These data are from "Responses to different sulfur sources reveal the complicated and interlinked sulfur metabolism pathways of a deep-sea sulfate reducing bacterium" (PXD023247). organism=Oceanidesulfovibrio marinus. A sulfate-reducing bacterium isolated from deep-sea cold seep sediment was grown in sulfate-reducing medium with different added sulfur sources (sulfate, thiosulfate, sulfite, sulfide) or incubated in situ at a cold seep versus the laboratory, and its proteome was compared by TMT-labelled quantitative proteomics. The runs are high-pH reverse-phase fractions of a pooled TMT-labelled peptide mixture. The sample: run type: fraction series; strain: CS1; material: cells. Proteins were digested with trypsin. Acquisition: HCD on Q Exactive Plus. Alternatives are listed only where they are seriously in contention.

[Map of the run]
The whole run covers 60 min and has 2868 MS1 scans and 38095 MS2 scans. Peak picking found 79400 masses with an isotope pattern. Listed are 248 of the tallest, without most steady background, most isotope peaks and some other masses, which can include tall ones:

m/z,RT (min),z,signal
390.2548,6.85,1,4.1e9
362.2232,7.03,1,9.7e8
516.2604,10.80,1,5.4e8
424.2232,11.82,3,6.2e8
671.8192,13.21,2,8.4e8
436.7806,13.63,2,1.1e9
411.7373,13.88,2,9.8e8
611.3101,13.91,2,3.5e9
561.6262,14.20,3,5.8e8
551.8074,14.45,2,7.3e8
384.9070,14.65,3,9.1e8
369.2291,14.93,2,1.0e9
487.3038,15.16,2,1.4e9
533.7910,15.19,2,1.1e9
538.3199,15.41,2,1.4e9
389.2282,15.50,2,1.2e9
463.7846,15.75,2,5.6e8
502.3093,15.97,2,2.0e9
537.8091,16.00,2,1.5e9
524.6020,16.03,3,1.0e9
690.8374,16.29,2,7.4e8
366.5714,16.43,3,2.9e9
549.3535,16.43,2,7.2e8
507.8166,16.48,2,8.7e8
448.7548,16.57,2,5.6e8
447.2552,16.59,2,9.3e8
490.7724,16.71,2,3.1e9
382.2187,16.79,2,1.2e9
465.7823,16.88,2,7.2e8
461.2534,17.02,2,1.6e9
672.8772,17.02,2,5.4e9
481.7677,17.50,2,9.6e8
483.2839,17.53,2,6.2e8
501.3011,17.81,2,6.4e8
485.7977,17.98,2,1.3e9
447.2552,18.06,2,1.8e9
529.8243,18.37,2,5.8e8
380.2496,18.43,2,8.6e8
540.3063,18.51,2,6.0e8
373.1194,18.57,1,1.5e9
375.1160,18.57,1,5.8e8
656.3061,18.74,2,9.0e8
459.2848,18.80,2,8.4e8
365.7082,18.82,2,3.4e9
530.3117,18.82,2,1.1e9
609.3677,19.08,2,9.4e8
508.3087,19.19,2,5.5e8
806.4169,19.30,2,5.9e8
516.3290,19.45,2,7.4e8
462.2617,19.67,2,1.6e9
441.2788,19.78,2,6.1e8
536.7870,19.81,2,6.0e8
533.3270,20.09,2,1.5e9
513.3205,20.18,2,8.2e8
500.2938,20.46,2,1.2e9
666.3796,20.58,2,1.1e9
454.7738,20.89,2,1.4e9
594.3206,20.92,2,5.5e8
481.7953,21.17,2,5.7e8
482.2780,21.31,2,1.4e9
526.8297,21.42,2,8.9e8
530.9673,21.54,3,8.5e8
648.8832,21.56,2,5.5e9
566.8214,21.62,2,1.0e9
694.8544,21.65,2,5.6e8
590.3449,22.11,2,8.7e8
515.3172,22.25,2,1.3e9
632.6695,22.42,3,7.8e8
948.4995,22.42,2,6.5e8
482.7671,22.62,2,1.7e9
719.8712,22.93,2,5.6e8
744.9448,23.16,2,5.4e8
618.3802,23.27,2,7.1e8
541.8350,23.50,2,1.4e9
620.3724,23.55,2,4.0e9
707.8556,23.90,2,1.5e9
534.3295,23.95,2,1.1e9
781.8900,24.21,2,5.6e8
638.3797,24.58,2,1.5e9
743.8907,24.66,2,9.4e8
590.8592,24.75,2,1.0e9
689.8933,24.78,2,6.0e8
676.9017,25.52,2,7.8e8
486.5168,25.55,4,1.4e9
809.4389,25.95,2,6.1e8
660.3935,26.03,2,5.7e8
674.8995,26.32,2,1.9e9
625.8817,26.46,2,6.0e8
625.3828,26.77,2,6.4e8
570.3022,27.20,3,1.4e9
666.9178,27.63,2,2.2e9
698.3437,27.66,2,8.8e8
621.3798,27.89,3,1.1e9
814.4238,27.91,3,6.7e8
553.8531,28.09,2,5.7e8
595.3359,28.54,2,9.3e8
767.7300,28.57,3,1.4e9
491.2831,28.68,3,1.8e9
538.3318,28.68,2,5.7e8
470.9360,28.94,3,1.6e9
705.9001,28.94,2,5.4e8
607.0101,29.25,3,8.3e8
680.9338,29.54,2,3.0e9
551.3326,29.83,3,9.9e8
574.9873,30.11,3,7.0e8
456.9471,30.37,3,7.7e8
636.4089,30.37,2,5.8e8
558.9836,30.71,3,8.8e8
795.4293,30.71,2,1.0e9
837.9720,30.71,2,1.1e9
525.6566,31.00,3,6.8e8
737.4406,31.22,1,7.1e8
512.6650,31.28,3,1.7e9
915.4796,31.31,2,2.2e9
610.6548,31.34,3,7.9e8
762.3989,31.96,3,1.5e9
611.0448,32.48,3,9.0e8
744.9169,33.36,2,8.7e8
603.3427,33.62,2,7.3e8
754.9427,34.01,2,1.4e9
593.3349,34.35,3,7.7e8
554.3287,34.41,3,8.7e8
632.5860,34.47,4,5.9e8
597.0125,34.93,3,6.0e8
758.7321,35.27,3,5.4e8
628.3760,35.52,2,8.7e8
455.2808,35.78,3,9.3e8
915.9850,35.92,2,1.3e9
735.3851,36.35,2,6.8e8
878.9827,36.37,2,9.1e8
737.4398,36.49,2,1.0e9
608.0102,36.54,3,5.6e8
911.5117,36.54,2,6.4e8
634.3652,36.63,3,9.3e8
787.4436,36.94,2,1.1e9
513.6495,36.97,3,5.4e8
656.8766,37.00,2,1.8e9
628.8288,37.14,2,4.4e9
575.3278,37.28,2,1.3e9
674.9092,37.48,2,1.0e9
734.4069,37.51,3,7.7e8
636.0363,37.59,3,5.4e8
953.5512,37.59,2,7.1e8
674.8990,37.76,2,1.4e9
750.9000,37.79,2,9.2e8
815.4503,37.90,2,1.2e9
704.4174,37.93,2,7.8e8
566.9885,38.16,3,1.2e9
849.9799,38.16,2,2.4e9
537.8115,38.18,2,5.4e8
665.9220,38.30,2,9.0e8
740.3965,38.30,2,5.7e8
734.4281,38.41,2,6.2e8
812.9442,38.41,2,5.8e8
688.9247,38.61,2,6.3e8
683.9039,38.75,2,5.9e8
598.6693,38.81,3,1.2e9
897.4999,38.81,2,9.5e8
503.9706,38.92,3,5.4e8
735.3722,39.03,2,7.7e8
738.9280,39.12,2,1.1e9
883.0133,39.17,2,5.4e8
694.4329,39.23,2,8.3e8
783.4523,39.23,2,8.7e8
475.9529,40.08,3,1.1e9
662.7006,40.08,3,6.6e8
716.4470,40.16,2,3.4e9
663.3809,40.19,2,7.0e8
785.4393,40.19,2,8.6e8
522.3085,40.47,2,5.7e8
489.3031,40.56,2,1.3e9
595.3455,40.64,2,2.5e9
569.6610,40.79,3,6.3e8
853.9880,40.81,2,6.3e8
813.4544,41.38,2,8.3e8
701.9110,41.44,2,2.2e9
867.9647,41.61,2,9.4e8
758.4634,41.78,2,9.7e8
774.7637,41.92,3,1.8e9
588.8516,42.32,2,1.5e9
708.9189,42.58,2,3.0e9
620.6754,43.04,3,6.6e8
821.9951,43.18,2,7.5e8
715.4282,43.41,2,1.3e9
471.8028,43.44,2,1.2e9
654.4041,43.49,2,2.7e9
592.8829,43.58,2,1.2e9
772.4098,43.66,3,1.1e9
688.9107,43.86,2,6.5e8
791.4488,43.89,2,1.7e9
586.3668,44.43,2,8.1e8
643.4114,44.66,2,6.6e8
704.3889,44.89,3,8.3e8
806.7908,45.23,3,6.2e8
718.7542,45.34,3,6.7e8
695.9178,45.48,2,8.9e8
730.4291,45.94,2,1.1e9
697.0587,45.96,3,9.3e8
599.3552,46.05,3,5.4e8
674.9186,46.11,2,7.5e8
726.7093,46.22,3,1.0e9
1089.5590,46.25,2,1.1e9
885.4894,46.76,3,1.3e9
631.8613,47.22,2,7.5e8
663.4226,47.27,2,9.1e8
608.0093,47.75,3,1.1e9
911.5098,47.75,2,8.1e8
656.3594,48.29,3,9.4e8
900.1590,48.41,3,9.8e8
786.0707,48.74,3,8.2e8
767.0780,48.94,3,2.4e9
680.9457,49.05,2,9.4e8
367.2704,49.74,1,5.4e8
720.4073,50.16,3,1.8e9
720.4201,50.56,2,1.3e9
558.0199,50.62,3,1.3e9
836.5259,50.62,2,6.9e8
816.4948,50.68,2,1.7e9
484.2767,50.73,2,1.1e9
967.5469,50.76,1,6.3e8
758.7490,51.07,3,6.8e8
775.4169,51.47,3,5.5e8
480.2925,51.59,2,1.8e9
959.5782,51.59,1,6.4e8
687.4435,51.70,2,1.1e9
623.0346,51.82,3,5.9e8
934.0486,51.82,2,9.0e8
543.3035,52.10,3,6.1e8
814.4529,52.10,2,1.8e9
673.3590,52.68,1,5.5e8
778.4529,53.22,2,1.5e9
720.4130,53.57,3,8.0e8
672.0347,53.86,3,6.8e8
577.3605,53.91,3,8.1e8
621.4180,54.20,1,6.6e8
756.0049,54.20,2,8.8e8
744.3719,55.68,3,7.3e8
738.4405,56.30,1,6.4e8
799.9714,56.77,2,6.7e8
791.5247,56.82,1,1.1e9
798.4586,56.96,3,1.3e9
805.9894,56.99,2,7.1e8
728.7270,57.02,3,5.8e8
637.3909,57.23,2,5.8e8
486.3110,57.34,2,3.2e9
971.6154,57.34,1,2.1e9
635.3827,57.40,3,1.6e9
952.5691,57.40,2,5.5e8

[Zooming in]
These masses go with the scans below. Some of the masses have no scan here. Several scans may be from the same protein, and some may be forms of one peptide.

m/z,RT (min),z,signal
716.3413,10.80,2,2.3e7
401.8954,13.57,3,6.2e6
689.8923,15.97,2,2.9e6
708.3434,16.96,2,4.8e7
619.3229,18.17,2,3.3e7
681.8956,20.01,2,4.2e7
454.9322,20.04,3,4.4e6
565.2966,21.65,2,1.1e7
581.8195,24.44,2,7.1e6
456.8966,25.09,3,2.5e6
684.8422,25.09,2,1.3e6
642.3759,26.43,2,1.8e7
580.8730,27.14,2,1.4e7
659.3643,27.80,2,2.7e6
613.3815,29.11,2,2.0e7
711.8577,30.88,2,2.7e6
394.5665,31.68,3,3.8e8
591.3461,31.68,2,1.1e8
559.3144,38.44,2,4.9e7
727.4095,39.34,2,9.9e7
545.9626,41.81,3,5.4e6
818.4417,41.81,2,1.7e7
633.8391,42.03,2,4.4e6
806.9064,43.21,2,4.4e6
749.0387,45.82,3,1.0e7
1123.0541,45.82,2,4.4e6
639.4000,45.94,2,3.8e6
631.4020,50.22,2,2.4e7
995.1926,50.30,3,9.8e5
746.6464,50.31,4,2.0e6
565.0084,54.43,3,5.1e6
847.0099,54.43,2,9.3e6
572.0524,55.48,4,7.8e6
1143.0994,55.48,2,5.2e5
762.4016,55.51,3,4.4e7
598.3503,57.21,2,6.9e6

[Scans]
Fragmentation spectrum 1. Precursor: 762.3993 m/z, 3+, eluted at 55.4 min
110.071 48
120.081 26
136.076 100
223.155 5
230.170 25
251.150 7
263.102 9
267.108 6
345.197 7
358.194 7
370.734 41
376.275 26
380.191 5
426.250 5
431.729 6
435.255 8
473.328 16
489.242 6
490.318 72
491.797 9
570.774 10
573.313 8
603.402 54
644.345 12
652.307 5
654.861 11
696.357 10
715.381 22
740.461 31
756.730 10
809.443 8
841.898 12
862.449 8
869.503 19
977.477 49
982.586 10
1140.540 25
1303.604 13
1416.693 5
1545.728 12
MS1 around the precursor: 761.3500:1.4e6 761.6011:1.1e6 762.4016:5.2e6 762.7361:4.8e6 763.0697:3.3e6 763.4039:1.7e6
Peptide call: [TMT6plex]-DVEAAFDYYLEHLNK[TMT6plex] 0.99
From: DUF3089 domain-containing protein (E8L03_10745, A0ABX6NFK3)
Peak identities: 376.275: y1, 490.318: y2, 603.402: y3, 740.461: y4, 370.734: y4^2, 869.503: y5, 435.255: y5^2, 982.586: y6, 491.797: y6^2, 654.861: y8^2, 345.197: b1, 573.313: b3, 644.345: b4, 715.381: b5, 862.449: b6, 977.477: b7, 1140.540: b8, 1303.604: b9, 1416.693: b10, 1545.728: b11, 841.898: b12^2, 426.250: b2-H2O, 756.730: prec-NH3^3, 223.155: internal-HL-CO, 251.150: internal-HL, 263.102: internal-FD, 267.108: internal-EH, 380.191: internal-LEH, 110.071: immonium H, 120.081: immonium F, 136.076: immonium Y, 230.170: intact tag

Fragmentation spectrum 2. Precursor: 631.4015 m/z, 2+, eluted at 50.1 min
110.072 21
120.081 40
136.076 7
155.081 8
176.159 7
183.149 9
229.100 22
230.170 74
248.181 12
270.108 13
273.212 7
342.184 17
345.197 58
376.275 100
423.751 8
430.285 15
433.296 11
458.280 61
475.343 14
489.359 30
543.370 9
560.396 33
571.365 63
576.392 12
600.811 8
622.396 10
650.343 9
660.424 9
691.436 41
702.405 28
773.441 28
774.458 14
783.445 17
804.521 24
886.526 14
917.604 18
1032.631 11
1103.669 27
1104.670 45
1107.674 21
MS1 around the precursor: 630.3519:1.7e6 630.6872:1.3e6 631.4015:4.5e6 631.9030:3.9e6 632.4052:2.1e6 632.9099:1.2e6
Peptide call: [TMT6plex]-DLLMALK[TMT6plex] 0.99
From: Cardiolipin synthase (cls, A0A6P1ZC37)
Peak identities: 376.275: y1, 489.359: y2, 560.396: y3, 691.436: y4, 804.521: y5, 917.604: y6, 345.197: b1, 458.280: b2, 571.365: b3, 702.405: b4, 773.441: b5, 886.526: b6, 430.285: a2, 543.370: a3, 622.396: prec-H2O^2, 230.170: intact tag

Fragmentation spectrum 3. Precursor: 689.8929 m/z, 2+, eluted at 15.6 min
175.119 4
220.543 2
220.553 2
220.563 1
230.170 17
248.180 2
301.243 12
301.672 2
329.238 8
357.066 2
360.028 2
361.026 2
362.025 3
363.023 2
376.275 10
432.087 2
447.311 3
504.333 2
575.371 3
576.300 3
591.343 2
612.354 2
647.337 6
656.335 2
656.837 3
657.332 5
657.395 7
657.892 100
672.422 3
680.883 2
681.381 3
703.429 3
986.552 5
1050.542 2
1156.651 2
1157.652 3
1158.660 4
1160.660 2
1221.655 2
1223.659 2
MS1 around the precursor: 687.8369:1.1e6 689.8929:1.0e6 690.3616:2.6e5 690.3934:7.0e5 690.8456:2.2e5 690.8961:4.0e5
Peptide call: [TMT6plex]-VM[Oxidation]AEQAQK[TMT6plex] 0.99
From: Acetylornithine aminotransferase (argD, A0A6P1ZEB4)
Peak identities: 376.275: y1, 504.333: y2, 575.371: y3, 703.429: y4, 1050.542: y7, 329.238: b1, 986.552: y7-CH4SO, 612.354: b4-CH4SO, 301.243: a1, 657.892: prec-CH4SO^2, 680.883: prec-H2O^2, 681.381: prec-NH3^2, 230.170: intact tag

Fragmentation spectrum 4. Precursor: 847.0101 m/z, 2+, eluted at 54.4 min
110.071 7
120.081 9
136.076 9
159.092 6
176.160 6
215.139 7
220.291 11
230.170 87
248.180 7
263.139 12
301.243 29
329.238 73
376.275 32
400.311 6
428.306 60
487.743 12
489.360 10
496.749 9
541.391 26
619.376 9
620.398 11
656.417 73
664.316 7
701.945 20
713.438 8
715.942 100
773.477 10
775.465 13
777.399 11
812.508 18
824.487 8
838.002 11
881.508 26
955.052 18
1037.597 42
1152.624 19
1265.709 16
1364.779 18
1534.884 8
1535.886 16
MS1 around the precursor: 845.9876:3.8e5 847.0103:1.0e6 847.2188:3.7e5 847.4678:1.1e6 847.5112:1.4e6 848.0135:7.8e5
Peptide call: [TMT6plex]-VVIDGVGGFK[TMT6plex]PF 0.99
From: Cardiolipin synthase (cls, A0A6P1ZC37)
Peak identities: 263.139: y2, 620.398: y3, 824.487: y5, 881.508: y6, 1037.597: y8, 1152.624: y9, 1265.709: y10, 1364.779: y11, 329.238: b1, 428.306: b2, 541.391: b3, 656.417: b4, 713.438: b5, 812.508: b6, 715.942: b10^2, 301.243: a1, 400.311: a2, 838.002: prec-H2O^2, 619.376: internal-GGFK[TMT6plex], 120.081: immonium F, 230.170: intact tag

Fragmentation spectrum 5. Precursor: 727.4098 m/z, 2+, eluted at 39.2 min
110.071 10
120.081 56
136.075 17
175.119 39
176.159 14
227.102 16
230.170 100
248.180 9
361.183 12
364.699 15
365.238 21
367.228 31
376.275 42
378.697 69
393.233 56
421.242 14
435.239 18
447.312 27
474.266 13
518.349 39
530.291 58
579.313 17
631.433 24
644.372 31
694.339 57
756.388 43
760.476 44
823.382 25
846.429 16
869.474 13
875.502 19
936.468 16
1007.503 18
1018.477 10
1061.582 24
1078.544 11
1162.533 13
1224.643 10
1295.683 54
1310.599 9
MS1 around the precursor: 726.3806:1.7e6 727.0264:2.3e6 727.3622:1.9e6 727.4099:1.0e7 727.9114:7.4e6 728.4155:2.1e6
Peptide call: [TMT6plex]-YWDEIAAK[TMT6plex] 0.99
From: C4-dicarboxylate ABC transporter (DQK91_17960, A0A6P1ZCY8)
Peak identities: 376.275: y1, 447.312: y2, 518.349: y3, 631.433: y4, 760.476: y5, 875.502: y6, 1061.582: y7, 393.233: b1, 579.313: b2, 694.339: b3, 823.382: b4, 936.468: b5, 1007.503: b6, 1078.544: b7, 365.238: a1, 136.075: immonium Y, 230.170: intact tag

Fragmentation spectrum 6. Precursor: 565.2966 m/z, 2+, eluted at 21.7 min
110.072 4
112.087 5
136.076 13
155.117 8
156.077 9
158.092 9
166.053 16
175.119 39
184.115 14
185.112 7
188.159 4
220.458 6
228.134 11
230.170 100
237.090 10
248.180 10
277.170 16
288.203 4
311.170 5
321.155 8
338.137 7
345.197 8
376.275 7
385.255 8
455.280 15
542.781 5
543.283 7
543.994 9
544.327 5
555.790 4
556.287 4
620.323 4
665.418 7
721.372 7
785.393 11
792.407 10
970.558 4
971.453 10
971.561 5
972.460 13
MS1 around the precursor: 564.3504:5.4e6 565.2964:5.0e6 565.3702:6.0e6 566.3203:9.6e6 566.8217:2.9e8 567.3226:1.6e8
Peptide call: [TMT6plex]-DGFATAYR 0.99
From: UDP-N-acetylenolpyruvoylglucosamine reductase (murB, A0ABX6NE71)
Peak identities: 175.119: y1, 785.393: y7, 345.197: b1, 620.323: b4, 721.372: b5, 792.407: b6, 158.092: y1-NH3, 321.155: y2-NH3, 556.287: prec-H2O^2, 112.087: immonium R-NH3, 136.076: immonium Y, 230.170: intact tag

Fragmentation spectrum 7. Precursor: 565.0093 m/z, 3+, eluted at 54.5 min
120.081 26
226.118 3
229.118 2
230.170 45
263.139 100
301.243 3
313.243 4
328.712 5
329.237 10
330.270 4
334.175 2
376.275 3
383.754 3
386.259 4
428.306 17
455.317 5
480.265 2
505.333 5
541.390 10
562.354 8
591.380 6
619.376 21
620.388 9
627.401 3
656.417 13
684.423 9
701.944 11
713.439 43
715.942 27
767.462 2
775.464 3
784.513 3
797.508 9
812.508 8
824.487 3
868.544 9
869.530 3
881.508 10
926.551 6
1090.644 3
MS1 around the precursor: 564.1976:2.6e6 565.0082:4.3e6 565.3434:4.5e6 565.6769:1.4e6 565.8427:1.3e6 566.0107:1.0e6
Same neutral mass as scan 4, at another charge and at about the same time. Recurring here: scan 4's b3, b4, b5, b6, b10^2, y2, y5 and y6.
Peptide call: [TMT6plex]-VVIDGVGGFK[TMT6plex]PF 0.99
From: Cardiolipin synthase (cls, A0A6P1ZC37)
Peak identities: 263.139: y2, 767.462: y4, 824.487: y5, 881.508: y6, 329.237: b1, 428.306: b2, 541.390: b3, 656.417: b4, 713.439: b5, 812.508: b6, 869.530: b7, 926.551: b8, 715.942: b10^2, 301.243: a1, 784.513: a6, 229.118: internal-ID, 455.317: internal-K[TMT6plex]P, 505.333: internal-FK[TMT6plex], 562.354: internal-GFK[TMT6plex], 619.376: internal-GGFK[TMT6plex], 120.081: immonium F, 230.170: intact tag

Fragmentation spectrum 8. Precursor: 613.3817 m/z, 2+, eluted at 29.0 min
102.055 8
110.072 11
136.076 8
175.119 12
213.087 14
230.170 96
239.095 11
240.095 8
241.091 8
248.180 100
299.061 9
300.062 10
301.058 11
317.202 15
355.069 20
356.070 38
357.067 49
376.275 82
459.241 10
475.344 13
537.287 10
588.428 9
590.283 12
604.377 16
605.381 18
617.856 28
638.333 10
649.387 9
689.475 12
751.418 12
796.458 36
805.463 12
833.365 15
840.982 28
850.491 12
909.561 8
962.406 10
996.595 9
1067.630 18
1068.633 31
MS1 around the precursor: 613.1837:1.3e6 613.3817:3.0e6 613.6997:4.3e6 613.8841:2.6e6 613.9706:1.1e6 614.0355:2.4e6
Peptide call: [TMT6plex]-SGYTLVK[TMT6plex] 0.99
From: UDP-N-acetylenolpyruvoylglucosamine reductase (murB, A0ABX6NE71)
Peak identities: 376.275: y1, 475.344: y2, 588.428: y3, 689.475: y4, 909.561: y6, 317.202: b1, 537.287: b3, 638.333: b4, 751.418: b5, 850.491: b6, 604.377: prec-H2O^2, 136.076: immonium Y, 230.170: intact tag

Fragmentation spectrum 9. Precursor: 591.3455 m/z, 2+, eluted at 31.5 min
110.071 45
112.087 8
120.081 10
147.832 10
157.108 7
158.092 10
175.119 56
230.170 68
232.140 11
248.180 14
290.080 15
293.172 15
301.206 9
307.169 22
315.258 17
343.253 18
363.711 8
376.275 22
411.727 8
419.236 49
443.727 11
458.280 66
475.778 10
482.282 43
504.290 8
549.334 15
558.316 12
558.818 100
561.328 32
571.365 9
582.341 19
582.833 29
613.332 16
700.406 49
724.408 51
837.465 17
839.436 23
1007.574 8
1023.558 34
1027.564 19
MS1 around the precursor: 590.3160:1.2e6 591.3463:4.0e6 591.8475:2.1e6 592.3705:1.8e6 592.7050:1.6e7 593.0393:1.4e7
Peptide call: [TMT6plex]-IDLEHLGR 0.99
From: DUF3089 domain-containing protein (E8L03_10745, A0ABX6NFK3)
Peak identities: 175.119: y1, 232.140: y2, 482.282: y4, 724.408: y6, 839.436: y7, 343.253: b1, 458.280: b2, 571.365: b3, 700.406: b4, 837.465: b5, 419.236: b5^2, 475.778: b6^2, 1007.574: b7, 504.290: b7^2, 157.108: y1-H2O, 158.092: y1-NH3, 315.258: a1, 582.341: prec-H2O^2, 582.833: prec-NH3^2, 110.071: immonium H, 112.087: immonium R-NH3, 230.170: intact tag

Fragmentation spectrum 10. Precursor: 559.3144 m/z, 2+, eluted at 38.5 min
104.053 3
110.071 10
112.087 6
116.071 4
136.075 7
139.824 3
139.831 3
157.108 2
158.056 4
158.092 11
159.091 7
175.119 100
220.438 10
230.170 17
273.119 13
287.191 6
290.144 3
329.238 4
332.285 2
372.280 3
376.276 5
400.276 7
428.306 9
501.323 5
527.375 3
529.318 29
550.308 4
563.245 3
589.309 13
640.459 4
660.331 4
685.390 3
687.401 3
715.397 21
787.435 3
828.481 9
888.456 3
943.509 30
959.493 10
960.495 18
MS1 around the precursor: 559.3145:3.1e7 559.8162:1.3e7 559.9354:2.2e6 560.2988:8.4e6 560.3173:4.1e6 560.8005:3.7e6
Peptide call: [TMT6plex]-GLEWLDR 0.85
From: UDP-N-acetylenolpyruvoylglucosamine reductase (murB, A0ABX6NE71)
Peak identities: 175.119: y1, 290.144: y2, 589.309: y4, 287.191: b1, 400.276: b2, 529.318: b3, 715.397: b4, 828.481: b5, 943.509: b6, 157.108: y1-H2O, 158.092: y1-NH3, 273.119: y2-NH3, 372.280: a2, 501.323: a3, 687.401: a4, 550.308: prec-H2O^2, 112.087: immonium R-NH3, 159.091: immonium W, 230.170: intact tag

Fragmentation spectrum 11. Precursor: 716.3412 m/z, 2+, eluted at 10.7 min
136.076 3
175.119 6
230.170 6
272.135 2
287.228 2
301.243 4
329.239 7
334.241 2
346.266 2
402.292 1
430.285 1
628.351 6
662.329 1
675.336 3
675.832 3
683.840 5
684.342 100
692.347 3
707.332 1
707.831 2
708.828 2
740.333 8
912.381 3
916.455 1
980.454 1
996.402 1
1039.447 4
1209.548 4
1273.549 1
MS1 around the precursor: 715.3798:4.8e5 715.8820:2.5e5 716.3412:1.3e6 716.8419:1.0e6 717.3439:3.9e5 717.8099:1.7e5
Peptide call: [TMT6plex]-VTM[Oxidation]DSSNYNR 0.99
From: C4-dicarboxylate ABC transporter (DQK91_17960, A0A6P1ZCY8)
Peak identities: 175.119: y1, 740.333: y6, 329.239: b1, 430.285: b2, 692.347: b4, 980.454: b7, 272.135: y2-NH3, 1039.447: y9-CH4SO, 628.351: b4-CH4SO, 916.455: b7-CH4SO, 301.243: a1, 402.292: a2, 684.342: prec-CH4SO^2, 707.332: prec-H2O^2, 707.831: prec-NH3^2, 136.076: immonium Y, 230.170: intact tag

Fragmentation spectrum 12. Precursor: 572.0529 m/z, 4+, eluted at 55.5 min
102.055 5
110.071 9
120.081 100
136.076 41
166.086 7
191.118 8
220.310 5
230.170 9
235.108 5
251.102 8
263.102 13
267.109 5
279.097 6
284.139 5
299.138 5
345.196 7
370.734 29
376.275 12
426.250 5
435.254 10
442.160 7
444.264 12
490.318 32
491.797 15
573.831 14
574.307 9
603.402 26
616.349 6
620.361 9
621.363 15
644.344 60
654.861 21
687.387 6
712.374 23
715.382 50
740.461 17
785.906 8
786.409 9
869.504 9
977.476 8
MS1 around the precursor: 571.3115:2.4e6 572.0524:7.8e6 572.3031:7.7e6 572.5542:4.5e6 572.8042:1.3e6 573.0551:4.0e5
The same neutral mass as scan 1, in a different charge state and at about the same time. The peaks in common include that scan's y2, y3, y4, y4^2, y5, y5^2, y6^2 and y8^2.
Peptide call: [TMT6plex]-DVEAAFDYYLEHLNK[TMT6plex] 0.99
From: DUF3089 domain-containing protein (E8L03_10745, A0ABX6NFK3)
Peak identities: 376.275: y1, 490.318: y2, 603.402: y3, 740.461: y4, 370.734: y4^2, 869.504: y5, 435.254: y5^2, 491.797: y6^2, 654.861: y8^2, 712.374: y9^2, 785.906: y10^2, 345.196: b1, 444.264: b2, 644.344: b4, 715.382: b5, 977.476: b7, 426.250: b2-H2O, 616.349: a4, 687.387: a5, 235.108: internal-FD-CO, 251.102: internal-DY-CO, 263.102: internal-FD, 267.109: internal-EH, 279.097: internal-DY, 442.160: internal-DYY, 102.055: immonium E, 110.071: immonium H, 120.081: immonium F, 136.076: immonium Y, 230.170: intact tag, 786.409: y10^2 isotope

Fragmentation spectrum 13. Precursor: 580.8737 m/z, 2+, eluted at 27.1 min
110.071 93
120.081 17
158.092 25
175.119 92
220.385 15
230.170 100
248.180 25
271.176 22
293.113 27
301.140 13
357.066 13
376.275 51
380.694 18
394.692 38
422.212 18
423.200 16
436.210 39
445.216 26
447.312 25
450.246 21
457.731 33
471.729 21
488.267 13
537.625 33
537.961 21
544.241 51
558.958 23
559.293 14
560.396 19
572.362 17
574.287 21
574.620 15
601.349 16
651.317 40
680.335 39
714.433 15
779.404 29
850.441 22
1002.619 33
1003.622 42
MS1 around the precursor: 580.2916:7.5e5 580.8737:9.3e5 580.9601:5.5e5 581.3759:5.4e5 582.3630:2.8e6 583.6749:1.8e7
Peptide call: [TMT6plex]-GSNILAK[TMT6plex] 0.90
From: UDP-N-acetylenolpyruvoylglucosamine reductase (murB, A0ABX6NE71)
Peak identities: 376.275: y1, 447.312: y2, 560.396: y3, 488.267: b3, 601.349: b4, 714.433: b5, 572.362: prec-NH3^2, 230.170: intact tag

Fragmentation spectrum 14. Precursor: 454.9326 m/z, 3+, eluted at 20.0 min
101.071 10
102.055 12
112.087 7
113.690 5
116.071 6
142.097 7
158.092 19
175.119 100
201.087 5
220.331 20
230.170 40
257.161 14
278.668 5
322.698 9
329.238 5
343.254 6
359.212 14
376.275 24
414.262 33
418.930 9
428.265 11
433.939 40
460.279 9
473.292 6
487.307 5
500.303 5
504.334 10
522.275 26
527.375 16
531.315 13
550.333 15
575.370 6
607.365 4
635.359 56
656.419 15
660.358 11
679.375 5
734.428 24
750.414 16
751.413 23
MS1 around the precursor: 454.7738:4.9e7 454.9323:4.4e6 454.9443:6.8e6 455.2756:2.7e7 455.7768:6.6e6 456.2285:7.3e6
Against scan 3, this peptide measures about 16.00 Da lighter. Recurring here: that scan's b1, y1, y2 and y3.
Peptide call: [TMT6plex]-VMAEQAQK[TMT6plex] 0.90
From: Acetylornithine aminotransferase (argD, A0A6P1ZEB4)
Peak identities: 376.275: y1, 504.334: y2, 575.370: y3, 329.238: b1, 460.279: b2, 531.315: b3, 660.358: b4, 487.307: y2-NH3, 101.071: immonium Q, 102.055: immonium E, 230.170: intact tag

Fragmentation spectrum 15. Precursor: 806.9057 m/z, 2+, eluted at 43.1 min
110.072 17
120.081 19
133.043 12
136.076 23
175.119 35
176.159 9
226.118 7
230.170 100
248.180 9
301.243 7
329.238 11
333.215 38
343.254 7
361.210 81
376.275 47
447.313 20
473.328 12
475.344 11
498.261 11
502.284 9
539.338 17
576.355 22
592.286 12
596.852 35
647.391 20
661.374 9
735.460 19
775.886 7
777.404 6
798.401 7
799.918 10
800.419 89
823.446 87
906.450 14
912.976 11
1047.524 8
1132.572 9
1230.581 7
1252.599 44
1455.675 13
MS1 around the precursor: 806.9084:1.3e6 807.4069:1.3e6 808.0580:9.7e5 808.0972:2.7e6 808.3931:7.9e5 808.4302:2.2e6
Peptide call: [TMT6plex]-MPFSLSEGC[Carbamidomethyl]SLR 0.90
From: Cardiolipin synthase (cls, A0A6P1ZC37)
Peak identities: 175.119: y1, 592.286: y5, 1252.599: y11, 361.210: b1, 333.215: a1, 798.401: prec-NH3^2, 120.081: immonium F, 133.043: immonium C(cam), 230.170: intact tag

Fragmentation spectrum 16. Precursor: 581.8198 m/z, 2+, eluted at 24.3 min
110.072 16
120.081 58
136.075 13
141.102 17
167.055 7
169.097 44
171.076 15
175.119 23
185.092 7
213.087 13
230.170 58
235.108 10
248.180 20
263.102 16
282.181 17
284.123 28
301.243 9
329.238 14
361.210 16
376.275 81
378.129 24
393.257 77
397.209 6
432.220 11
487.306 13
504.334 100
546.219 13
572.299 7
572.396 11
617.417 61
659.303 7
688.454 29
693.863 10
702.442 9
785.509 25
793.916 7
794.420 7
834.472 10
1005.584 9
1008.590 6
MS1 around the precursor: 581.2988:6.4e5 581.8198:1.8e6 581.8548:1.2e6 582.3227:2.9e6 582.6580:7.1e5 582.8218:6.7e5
Peptide call: FDDPALQK[TMT6plex] 0.99
From: DUF3089 domain-containing protein (E8L03_10745, A0ABX6NFK3)
Peak identities: 376.275: y1, 504.334: y2, 617.417: y3, 688.454: y4, 785.509: y5, 393.257: y5^2, 263.102: b2, 378.129: b3, 546.219: b5, 659.303: b6, 487.306: y2-NH3, 235.108: a2, 141.102: internal-PA-CO, 169.097: internal-PA, 185.092: internal-DP-CO, 213.087: internal-DP, 282.181: internal-PAL, 284.123: internal-DPA, 397.209: internal-DPAL, 120.081: immonium F, 230.170: intact tag

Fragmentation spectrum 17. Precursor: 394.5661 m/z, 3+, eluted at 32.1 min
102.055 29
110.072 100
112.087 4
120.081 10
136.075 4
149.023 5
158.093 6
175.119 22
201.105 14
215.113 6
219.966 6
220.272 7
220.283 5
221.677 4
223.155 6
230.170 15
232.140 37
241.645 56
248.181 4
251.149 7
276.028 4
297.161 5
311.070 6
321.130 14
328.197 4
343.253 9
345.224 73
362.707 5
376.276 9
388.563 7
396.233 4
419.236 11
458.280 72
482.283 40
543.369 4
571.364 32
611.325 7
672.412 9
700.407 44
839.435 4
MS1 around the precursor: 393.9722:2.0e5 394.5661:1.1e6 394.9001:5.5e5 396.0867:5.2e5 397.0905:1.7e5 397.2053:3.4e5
Same neutral mass as scan 9, at another charge. Shared peaks include scan 9's b2, b3, b4, b5^2, y1, y2, y4 and y7.
Peptide call: [TMT6plex]-IDLEHLGR 0.99
From: DUF3089 domain-containing protein (E8L03_10745, A0ABX6NFK3)
Peak identities: 175.119: y1, 232.140: y2, 345.224: y3, 482.283: y4, 241.645: y4^2, 611.325: y5, 362.707: y6^2, 839.435: y7, 343.253: b1, 458.280: b2, 571.364: b3, 700.407: b4, 419.236: b5^2, 158.093: y1-NH3, 215.113: y2-NH3, 328.197: y3-NH3, 297.161: y5-H2O^2, 543.369: a3, 672.412: a4, 388.563: prec-H2O^3, 223.155: internal-HL-CO, 251.149: internal-HL, 102.055: immonium E, 110.072: immonium H, 112.087: immonium R-NH3, 230.170: intact tag

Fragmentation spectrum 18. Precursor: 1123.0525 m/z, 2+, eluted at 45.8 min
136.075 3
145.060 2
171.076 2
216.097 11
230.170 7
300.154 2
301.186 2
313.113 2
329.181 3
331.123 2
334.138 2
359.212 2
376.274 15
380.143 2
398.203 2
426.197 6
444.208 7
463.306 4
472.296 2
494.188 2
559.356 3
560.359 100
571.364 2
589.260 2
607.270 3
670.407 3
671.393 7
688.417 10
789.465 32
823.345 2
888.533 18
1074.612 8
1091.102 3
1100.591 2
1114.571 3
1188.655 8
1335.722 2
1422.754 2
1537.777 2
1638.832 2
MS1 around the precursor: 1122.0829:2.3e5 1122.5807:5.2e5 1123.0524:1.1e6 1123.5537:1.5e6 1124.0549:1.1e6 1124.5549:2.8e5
Peptide call: SGALDYTDSFNWVTQPSK[TMT6plex] 0.99
From: DUF3089 domain-containing protein (E8L03_10745, A0ABX6NFK3)
Peak identities: 376.274: y1, 463.306: y2, 560.359: y3, 688.417: y4, 789.465: y5, 888.533: y6, 1074.612: y7, 1188.655: y8, 1335.722: y9, 1422.754: y10, 1537.777: y11, 1638.832: y12, 145.060: b2, 216.097: b3, 329.181: b4, 444.208: b5, 607.270: b6, 823.345: b8, 670.407: y4-H2O, 671.393: y4-NH3, 426.197: b5-H2O, 589.260: b6-H2O, 301.186: a4, 300.154: internal-ALD, 380.143: internal-DYT, 136.075: immonium Y, 230.170: intact tag

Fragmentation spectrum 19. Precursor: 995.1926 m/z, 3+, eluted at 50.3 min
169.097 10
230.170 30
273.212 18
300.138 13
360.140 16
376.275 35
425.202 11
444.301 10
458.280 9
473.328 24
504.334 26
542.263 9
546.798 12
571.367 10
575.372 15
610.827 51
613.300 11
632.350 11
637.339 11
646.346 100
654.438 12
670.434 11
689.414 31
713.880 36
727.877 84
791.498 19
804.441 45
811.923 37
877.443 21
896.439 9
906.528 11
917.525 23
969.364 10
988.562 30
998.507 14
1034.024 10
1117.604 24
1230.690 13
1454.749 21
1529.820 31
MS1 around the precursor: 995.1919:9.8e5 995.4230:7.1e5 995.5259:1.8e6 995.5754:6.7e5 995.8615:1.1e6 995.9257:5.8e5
Peptide call: [TMT6plex]-ITPLHN[Deamidated]GEQAYPAMLEAIDNAQK[TMT6plex] 0.99
From: Cardiolipin synthase (cls, A0A6P1ZC37)
Peak identities: 376.275: y1, 504.334: y2, 575.372: y3, 689.414: y4, 804.441: y5, 917.525: y6, 988.562: y7, 1117.604: y8, 1230.690: y9, 1529.820: y12, 444.301: b2, 654.438: b4, 791.498: b5, 906.528: b6, 546.798: b8^2, 610.827: b9^2, 646.346: b10^2, 1454.749: b11, 727.877: b11^2, 811.923: b13^2, 877.443: b14^2, 998.507: b16^2, 1034.024: b17^2, 637.339: b10-H2O^2, 169.097: internal-PA, 300.138: internal-PAM, 542.263: internal-PAMLE, 613.300: internal-PAMLEA, 230.170: intact tag

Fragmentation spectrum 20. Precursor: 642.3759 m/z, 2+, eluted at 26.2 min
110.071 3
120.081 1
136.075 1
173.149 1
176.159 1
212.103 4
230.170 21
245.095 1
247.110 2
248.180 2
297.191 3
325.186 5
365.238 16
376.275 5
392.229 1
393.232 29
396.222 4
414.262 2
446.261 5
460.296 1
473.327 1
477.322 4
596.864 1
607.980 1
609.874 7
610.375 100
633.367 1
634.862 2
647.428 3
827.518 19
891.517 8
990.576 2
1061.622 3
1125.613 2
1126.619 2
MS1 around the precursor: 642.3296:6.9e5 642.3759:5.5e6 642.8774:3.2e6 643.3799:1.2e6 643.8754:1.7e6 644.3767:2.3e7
Peptide call: [TMT6plex]-YPM[Oxidation]GITK[TMT6plex] 0.99
From: Acetylornithine aminotransferase (argD, A0A6P1ZEB4)
Peak identities: 376.275: y1, 477.322: y2, 647.428: y4, 891.517: y6, 446.261: y6^2, 393.232: b1, 460.296: y2-NH3, 827.518: y6-CH4SO, 414.262: y6-CH4SO^2, 365.238: a1, 610.375: prec-CH4SO^2, 633.367: prec-H2O^2, 136.075: immonium Y, 230.170: intact tag

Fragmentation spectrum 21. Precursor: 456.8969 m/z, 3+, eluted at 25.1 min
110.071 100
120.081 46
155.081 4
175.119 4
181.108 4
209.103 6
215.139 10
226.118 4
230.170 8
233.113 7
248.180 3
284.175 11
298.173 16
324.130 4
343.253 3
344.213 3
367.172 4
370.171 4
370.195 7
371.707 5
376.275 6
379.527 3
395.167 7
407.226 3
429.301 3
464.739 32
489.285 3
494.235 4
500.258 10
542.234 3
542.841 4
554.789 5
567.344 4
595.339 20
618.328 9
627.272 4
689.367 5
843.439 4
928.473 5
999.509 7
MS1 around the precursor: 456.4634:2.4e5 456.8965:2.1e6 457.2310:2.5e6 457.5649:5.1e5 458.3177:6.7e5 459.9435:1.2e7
Peptide call: [TMT6plex]-IDHFADAHVD 0.99
From: DUF3089 domain-containing protein (E8L03_10745, A0ABX6NFK3)
Peak identities: 233.113: y2, 370.171: y3, 627.272: y6, 343.253: b1, 595.339: b3, 298.173: b3^2, 371.707: b4^2, 407.226: b5^2, 928.473: b6, 464.739: b6^2, 999.509: b7, 500.258: b7^2, 567.344: a3, 181.108: internal-AH-CO, 209.103: internal-AH, 324.130: internal-DAH, 395.167: internal-ADAH, 110.071: immonium H, 120.081: immonium F, 230.170: intact tag

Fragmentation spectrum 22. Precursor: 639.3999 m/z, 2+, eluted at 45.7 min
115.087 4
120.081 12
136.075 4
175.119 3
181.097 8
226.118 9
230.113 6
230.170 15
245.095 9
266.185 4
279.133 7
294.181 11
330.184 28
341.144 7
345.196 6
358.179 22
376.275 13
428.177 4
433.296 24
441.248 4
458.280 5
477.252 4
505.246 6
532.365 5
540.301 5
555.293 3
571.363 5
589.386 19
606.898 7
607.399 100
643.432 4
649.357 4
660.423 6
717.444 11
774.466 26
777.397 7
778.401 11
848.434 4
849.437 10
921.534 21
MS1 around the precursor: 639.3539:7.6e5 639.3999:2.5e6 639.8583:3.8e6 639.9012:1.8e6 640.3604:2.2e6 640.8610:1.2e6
Against scan 2, the neutral mass is about 16.00 Da heavier. Shared peaks include that scan's b1, b2, b3 and y1.
Peptide call: [TMT6plex]-DLLM[Oxidation]ALK[TMT6plex] 0.90
From: Cardiolipin synthase (cls, A0A6P1ZC37)
Peak identities: 376.275: y1, 345.196: b1, 458.280: b2, 571.363: b3, 643.432: y4-CH4SO, 607.399: prec-CH4SO^2, 230.170: intact tag

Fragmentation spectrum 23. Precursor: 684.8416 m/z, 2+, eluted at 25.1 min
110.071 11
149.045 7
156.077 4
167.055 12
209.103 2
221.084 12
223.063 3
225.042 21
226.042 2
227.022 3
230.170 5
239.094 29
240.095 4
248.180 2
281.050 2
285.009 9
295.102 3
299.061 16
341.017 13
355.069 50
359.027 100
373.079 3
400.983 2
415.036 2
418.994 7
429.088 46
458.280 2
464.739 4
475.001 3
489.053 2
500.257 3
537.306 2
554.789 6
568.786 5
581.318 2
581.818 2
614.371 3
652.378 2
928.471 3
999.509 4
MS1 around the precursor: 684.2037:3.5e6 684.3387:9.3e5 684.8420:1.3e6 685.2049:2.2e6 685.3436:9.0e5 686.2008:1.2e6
Peptide call: [TMT6plex]-IDHFADAHVD 0.40
From: DUF3089 domain-containing protein (E8L03_10745, A0ABX6NFK3), if the peptide is right
Peak identities: 458.280: b2, 928.471: b6, 464.739: b6^2, 999.509: b7, 500.257: b7^2, 568.786: b8^2, 110.071: immonium H, 230.170: intact tag

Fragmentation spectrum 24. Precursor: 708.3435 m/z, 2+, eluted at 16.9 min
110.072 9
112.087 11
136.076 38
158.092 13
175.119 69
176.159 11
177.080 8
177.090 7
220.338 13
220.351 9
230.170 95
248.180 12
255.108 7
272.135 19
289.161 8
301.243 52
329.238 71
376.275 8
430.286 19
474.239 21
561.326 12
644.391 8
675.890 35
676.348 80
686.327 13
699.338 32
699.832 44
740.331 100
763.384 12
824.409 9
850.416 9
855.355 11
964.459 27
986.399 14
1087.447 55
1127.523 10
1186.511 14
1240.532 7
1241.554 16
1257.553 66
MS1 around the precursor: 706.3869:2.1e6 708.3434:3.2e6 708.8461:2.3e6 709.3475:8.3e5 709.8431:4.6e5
Relative to scan 11, this peptide measures about 16.00 Da lighter. Shared peaks include scan 11's b1, b2, y1 and y6. Moved by the same mass: that scan's b4 to 676.348, b7 to 964.459.
Peptide call: [TMT6plex]-VTMDSSNYNR 0.99
From: C4-dicarboxylate ABC transporter (DQK91_17960, A0A6P1ZCY8)
Peak identities: 175.119: y1, 289.161: y2, 740.331: y6, 855.355: y7, 986.399: y8, 1087.447: y9, 329.238: b1, 430.286: b2, 561.326: b3, 676.348: b4, 763.384: b5, 850.416: b6, 964.459: b7, 1127.523: b8, 1241.554: b9, 158.092: y1-NH3, 272.135: y2-NH3, 301.243: a1, 699.338: prec-H2O^2, 699.832: prec-NH3^2, 112.087: immonium R-NH3, 136.076: immonium Y, 230.170: intact tag

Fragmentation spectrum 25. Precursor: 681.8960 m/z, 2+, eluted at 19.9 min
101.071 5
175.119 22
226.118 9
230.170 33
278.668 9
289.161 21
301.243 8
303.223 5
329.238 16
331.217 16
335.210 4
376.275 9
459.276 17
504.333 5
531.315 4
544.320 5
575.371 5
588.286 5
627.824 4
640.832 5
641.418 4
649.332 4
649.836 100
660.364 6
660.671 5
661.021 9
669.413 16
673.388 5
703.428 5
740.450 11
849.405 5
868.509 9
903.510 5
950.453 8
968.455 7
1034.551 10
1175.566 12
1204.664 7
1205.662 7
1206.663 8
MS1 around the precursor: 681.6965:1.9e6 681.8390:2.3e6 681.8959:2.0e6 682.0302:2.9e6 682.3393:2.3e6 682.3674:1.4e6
The same neutral mass as scan 14, at another charge and at about the same time. Shared peaks include scan 14's b1, b3, b4, y1, y2 and y3.
Peptide call: [TMT6plex]-VMAEQAQK[TMT6plex] 0.99
From: Acetylornithine aminotransferase (argD, A0A6P1ZEB4)
Peak identities: 376.275: y1, 504.333: y2, 575.371: y3, 703.428: y4, 903.510: y6, 1034.551: y7, 329.238: b1, 531.315: b3, 660.364: b4, 301.243: a1, 101.071: immonium Q, 230.170: intact tag
Another precursor seems to contribute: [TMT6plex]-TAGPLAQPQTGNEATTTR [z=3] - 175.119: y1, 459.276: b3, 669.413: b5, 740.450: b6, 849.405: y8, 868.509: b7, 950.453: y9, 1175.566: y11

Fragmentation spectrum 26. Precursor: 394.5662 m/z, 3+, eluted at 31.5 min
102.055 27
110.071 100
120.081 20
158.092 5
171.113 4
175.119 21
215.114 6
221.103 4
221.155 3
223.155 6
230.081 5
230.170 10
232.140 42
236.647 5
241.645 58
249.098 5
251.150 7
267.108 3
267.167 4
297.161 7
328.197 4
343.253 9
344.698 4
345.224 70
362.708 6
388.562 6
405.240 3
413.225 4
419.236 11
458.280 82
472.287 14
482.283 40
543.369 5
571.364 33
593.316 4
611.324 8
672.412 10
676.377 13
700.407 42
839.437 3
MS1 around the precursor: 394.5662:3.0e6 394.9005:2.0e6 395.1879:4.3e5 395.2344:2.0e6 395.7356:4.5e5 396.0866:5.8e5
Same precursor as scan 17. Recurring here: that scan's y1, y2, y3, y4, y4^2, y5, y6^2 and y7.
Peptide call: [TMT6plex]-IDLEHLGR 0.99
From: DUF3089 domain-containing protein (E8L03_10745, A0ABX6NFK3)
Peak identities: 175.119: y1, 232.140: y2, 345.224: y3, 482.283: y4, 241.645: y4^2, 611.324: y5, 362.708: y6^2, 839.437: y7, 343.253: b1, 458.280: b2, 571.364: b3, 700.407: b4, 419.236: b5^2, 158.092: y1-NH3, 215.114: y2-NH3, 328.197: y3-NH3, 593.316: y5-H2O, 297.161: y5-H2O^2, 543.369: a3, 672.412: a4, 388.562: prec-H2O^3, 171.113: internal-LG, 223.155: internal-HL-CO, 249.098: internal-EH-H2O, 251.150: internal-HL, 267.108: internal-EH, 102.055: immonium E, 110.071: immonium H, 230.170: intact tag

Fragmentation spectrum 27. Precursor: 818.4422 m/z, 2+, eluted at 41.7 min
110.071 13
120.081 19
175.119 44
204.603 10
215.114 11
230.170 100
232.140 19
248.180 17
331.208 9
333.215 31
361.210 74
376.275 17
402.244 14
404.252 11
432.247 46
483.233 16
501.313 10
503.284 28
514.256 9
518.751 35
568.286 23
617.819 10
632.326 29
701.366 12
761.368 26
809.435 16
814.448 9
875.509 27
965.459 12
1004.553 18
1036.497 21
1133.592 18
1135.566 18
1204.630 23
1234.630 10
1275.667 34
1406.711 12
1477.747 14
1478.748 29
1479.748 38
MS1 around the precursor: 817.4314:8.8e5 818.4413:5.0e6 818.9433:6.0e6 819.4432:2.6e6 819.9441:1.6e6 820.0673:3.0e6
Peptide call: [TMT6plex]-MAAEEGFAVVAVGR 0.99
From: Universal stress protein (DQK91_04860, A0A6P1ZK66)
Peak identities: 175.119: y1, 232.140: y2, 331.208: y3, 402.244: y4, 501.313: y5, 875.509: y9, 1004.553: y10, 1133.592: y11, 1204.630: y12, 1275.667: y13, 361.210: b1, 432.247: b2, 503.284: b3, 632.326: b4, 761.368: b5, 965.459: b7, 1036.497: b8, 1135.566: b9, 1234.630: b10, 215.114: y2-NH3, 333.215: a1, 404.252: a2, 809.435: prec-H2O^2, 120.081: immonium F, 230.170: intact tag

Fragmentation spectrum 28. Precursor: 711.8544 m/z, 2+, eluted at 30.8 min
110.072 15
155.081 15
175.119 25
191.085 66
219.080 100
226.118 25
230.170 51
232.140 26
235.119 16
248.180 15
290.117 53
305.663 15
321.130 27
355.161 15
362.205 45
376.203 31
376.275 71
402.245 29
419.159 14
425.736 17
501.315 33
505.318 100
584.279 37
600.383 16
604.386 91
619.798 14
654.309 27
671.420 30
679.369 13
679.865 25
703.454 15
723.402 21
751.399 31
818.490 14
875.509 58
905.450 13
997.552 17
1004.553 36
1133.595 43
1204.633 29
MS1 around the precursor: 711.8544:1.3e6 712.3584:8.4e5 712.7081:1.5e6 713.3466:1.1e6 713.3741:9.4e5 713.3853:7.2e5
Against scan 27, the neutral mass is about 213.18 Da lighter. Recurring here: that scan's y1, y2, y4, y5, y9, y10, y11 and y12. Moved by the same mass: scan 27's b3 to 290.117, b4 to 419.159.
Peptide call: M[Oxidation]AAEEGFAVVAVGR 0.99
From: Universal stress protein (DQK91_04860, A0A6P1ZK66)
Peak identities: 175.119: y1, 232.140: y2, 402.245: y4, 501.315: y5, 600.383: y6, 671.420: y7, 818.490: y8, 875.509: y9, 1004.553: y10, 1133.595: y11, 1204.633: y12, 219.080: b2, 290.117: b3, 419.159: b4, 155.081: b2-CH4SO, 226.118: b3-CH4SO, 355.161: b4-CH4SO, 191.085: a2

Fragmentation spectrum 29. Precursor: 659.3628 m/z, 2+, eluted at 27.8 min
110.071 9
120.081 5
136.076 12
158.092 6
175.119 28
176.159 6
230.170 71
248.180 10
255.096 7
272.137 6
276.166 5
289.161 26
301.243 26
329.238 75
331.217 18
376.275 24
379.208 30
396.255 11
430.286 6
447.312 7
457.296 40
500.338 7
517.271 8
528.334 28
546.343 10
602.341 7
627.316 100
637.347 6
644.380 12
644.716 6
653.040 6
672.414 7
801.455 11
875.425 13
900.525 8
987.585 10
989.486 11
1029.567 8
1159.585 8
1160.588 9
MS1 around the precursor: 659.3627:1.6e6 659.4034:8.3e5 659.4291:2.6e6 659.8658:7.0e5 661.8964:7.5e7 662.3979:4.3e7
Peptide call: [TMT6plex]-VTLEEVENR 0.99
From: Cardiolipin synthase (cls, A0A6P1ZC37)
Peak identities: 175.119: y1, 289.161: y2, 517.271: y4, 989.486: y8, 329.238: b1, 430.286: b2, 672.414: b4, 801.455: b5, 900.525: b6, 1029.567: b7, 158.092: y1-NH3, 272.137: y2-NH3, 301.243: a1, 230.170: intact tag

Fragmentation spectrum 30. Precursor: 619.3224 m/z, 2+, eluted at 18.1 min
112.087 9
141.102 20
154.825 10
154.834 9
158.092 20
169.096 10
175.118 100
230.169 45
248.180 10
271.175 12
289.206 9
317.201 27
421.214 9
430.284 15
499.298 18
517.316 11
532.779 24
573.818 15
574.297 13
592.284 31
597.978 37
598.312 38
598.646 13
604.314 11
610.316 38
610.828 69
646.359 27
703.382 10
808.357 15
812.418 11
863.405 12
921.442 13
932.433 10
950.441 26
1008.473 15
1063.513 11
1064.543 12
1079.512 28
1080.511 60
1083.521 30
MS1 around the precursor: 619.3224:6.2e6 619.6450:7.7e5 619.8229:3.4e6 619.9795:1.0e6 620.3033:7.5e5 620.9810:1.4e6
Peptide call: [TMT6plex]-SLSEGC[Carbamidomethyl]SLR 0.99
From: Cardiolipin synthase (cls, A0A6P1ZC37)
Peak identities: 175.118: y1, 592.284: y5, 808.357: y7, 921.442: y8, 317.201: b1, 430.284: b2, 517.316: b3, 646.359: b4, 703.382: b5, 863.405: b6, 950.441: b7, 158.092: y1-NH3, 271.175: y2-NH3, 932.433: b7-H2O, 289.206: a1, 610.316: prec-H2O^2, 112.087: immonium R-NH3, 230.169: intact tag

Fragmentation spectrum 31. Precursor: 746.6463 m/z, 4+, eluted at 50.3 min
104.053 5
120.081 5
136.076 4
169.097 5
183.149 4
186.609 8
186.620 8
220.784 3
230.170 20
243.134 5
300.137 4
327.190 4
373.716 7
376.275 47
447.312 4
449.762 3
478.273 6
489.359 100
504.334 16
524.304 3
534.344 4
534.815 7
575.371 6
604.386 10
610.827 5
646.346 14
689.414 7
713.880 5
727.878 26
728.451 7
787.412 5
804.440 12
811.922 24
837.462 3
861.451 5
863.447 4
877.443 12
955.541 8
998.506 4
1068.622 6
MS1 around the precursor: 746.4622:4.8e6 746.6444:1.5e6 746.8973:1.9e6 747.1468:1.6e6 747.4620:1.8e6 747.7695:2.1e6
Same neutral mass as scan 19, at another charge and at about the same time. The peaks in common include that scan's b13^2, b14^2, b16^2, y1, y2, y3, y4 and y5.
Peptide call: [TMT6plex]-ITPLHN[Deamidated]GEQAYPAMLEAIDNAQK[TMT6plex] 0.85
From: Cardiolipin synthase (cls, A0A6P1ZC37)
Peak identities: 376.275: y1, 504.334: y2, 575.371: y3, 689.414: y4, 804.440: y5, 610.827: b9^2, 646.346: b10^2, 727.878: b11^2, 811.922: b13^2, 877.443: b14^2, 998.506: b16^2, 787.412: y5-NH3, 169.097: internal-PA, 243.134: internal-LE, 300.137: internal-PAM, 104.053: immonium M, 136.076: immonium Y, 230.170: intact tag

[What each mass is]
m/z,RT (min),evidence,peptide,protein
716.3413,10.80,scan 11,[TMT6plex]-VTM[Oxidation]DSSNYNR,C4-dicarboxylate ABC transporter (A0A6P1ZCY8)
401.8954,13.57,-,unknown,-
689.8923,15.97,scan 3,[TMT6plex]-VM[Oxidation]AEQAQK[TMT6plex],argD
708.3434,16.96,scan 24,[TMT6plex]-VTMDSSNYNR,C4-dicarboxylate ABC transporter (A0A6P1ZCY8)
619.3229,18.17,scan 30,[TMT6plex]-SLSEGC[Carbamidomethyl]SLR,cls
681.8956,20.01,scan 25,[TMT6plex]-VMAEQAQK[TMT6plex],argD
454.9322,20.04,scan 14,[TMT6plex]-VMAEQAQK[TMT6plex],argD
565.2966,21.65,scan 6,[TMT6plex]-DGFATAYR,murB
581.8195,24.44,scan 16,FDDPALQK[TMT6plex],DUF3089 domain-containing protein (A0ABX6NFK3)
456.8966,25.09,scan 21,[TMT6plex]-IDHFADAHVD,DUF3089 domain-containing protein (A0ABX6NFK3)
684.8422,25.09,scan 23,[TMT6plex]-IDHFADAHVD (only a guess),"DUF3089 domain-containing protein (A0ABX6NFK3), if the peptide is right"
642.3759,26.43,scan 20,[TMT6plex]-YPM[Oxidation]GITK[TMT6plex],argD
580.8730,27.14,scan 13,[TMT6plex]-GSNILAK[TMT6plex],murB
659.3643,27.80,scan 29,[TMT6plex]-VTLEEVENR,cls
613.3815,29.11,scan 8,[TMT6plex]-SGYTLVK[TMT6plex],murB
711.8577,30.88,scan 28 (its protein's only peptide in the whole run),M[Oxidation]AAEEGFAVVAVGR,Universal stress protein (A0A6P1ZK66) (rests on one peptide)
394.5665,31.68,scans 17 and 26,[TMT6plex]-IDLEHLGR,DUF3089 domain-containing protein (A0ABX6NFK3)
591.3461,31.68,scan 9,[TMT6plex]-IDLEHLGR,DUF3089 domain-containing protein (A0ABX6NFK3)
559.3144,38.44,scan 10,[TMT6plex]-GLEWLDR,murB
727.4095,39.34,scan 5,[TMT6plex]-YWDEIAAK[TMT6plex],C4-dicarboxylate ABC transporter (A0A6P1ZCY8)
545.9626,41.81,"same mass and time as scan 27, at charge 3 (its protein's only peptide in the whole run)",[TMT6plex]-MAAEEGFAVVAVGR,Universal stress protein (A0A6P1ZK66) (rests on one peptide)
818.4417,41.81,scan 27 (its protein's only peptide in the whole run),[TMT6plex]-MAAEEGFAVVAVGR,Universal stress protein (A0A6P1ZK66) (rests on one peptide)
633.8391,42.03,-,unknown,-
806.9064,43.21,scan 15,[TMT6plex]-MPFSLSEGC[Carbamidomethyl]SLR,cls
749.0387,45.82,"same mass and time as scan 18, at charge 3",SGALDYTDSFNWVTQPSK[TMT6plex],DUF3089 domain-containing protein (A0ABX6NFK3)
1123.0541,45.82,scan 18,SGALDYTDSFNWVTQPSK[TMT6plex],DUF3089 domain-containing protein (A0ABX6NFK3)
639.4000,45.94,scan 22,[TMT6plex]-DLLM[Oxidation]ALK[TMT6plex],cls
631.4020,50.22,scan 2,[TMT6plex]-DLLMALK[TMT6plex],cls
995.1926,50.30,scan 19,[TMT6plex]-ITPLHN[Deamidated]GEQAYPAMLEAIDNAQK[TMT6plex],cls
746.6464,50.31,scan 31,[TMT6plex]-ITPLHN[Deamidated]GEQAYPAMLEAIDNAQK[TMT6plex],cls
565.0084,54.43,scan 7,[TMT6plex]-VVIDGVGGFK[TMT6plex]PF,cls
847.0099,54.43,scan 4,[TMT6plex]-VVIDGVGGFK[TMT6plex]PF,cls
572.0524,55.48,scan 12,[TMT6plex]-DVEAAFDYYLEHLNK[TMT6plex],DUF3089 domain-containing protein (A0ABX6NFK3)
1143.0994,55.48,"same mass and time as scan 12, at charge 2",[TMT6plex]-DVEAAFDYYLEHLNK[TMT6plex],DUF3089 domain-containing protein (A0ABX6NFK3)
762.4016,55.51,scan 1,[TMT6plex]-DVEAAFDYYLEHLNK[TMT6plex],DUF3089 domain-containing protein (A0ABX6NFK3)
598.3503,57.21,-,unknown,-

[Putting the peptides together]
- Scans 1, 9, 12, 16, 17, 18, 21 and 26: 5 peptides of DUF3089 domain-containing protein (E8L03_10745, A0ABX6NFK3). These scans cover residues 3-20, 107-121, 145-152, 244-253 and 272-279 of its 315 residues. Scan 23 may belong here too.
- Scans 2, 4, 7, 15, 19, 22, 29, 30 and 31: 6 peptides of Cardiolipin synthase (cls, A0A6P1ZC37). These scans cover residues 70-81, 122-144, 178-189, 343-349 and 454-462 of its 480 residues.
- Scans 3, 14, 20 and 25: 2 peptides of Acetylornithine aminotransferase (argD, A0A6P1ZEB4). These scans cover residues 23-29 and 65-72 of its 398 residues.
- Scans 5, 11 and 24: 2 peptides of C4-dicarboxylate ABC transporter (DQK91_17960, A0A6P1ZCY8). These scans cover residues 269-278 and 316-323 of its 352 residues.
- Scans 6, 8, 10 and 13: 4 peptides of UDP-N-acetylenolpyruvoylglucosamine reductase (murB, A0ABX6NE71). These scans cover residues 55-61, 154-168 and 284-290 of its 298 residues.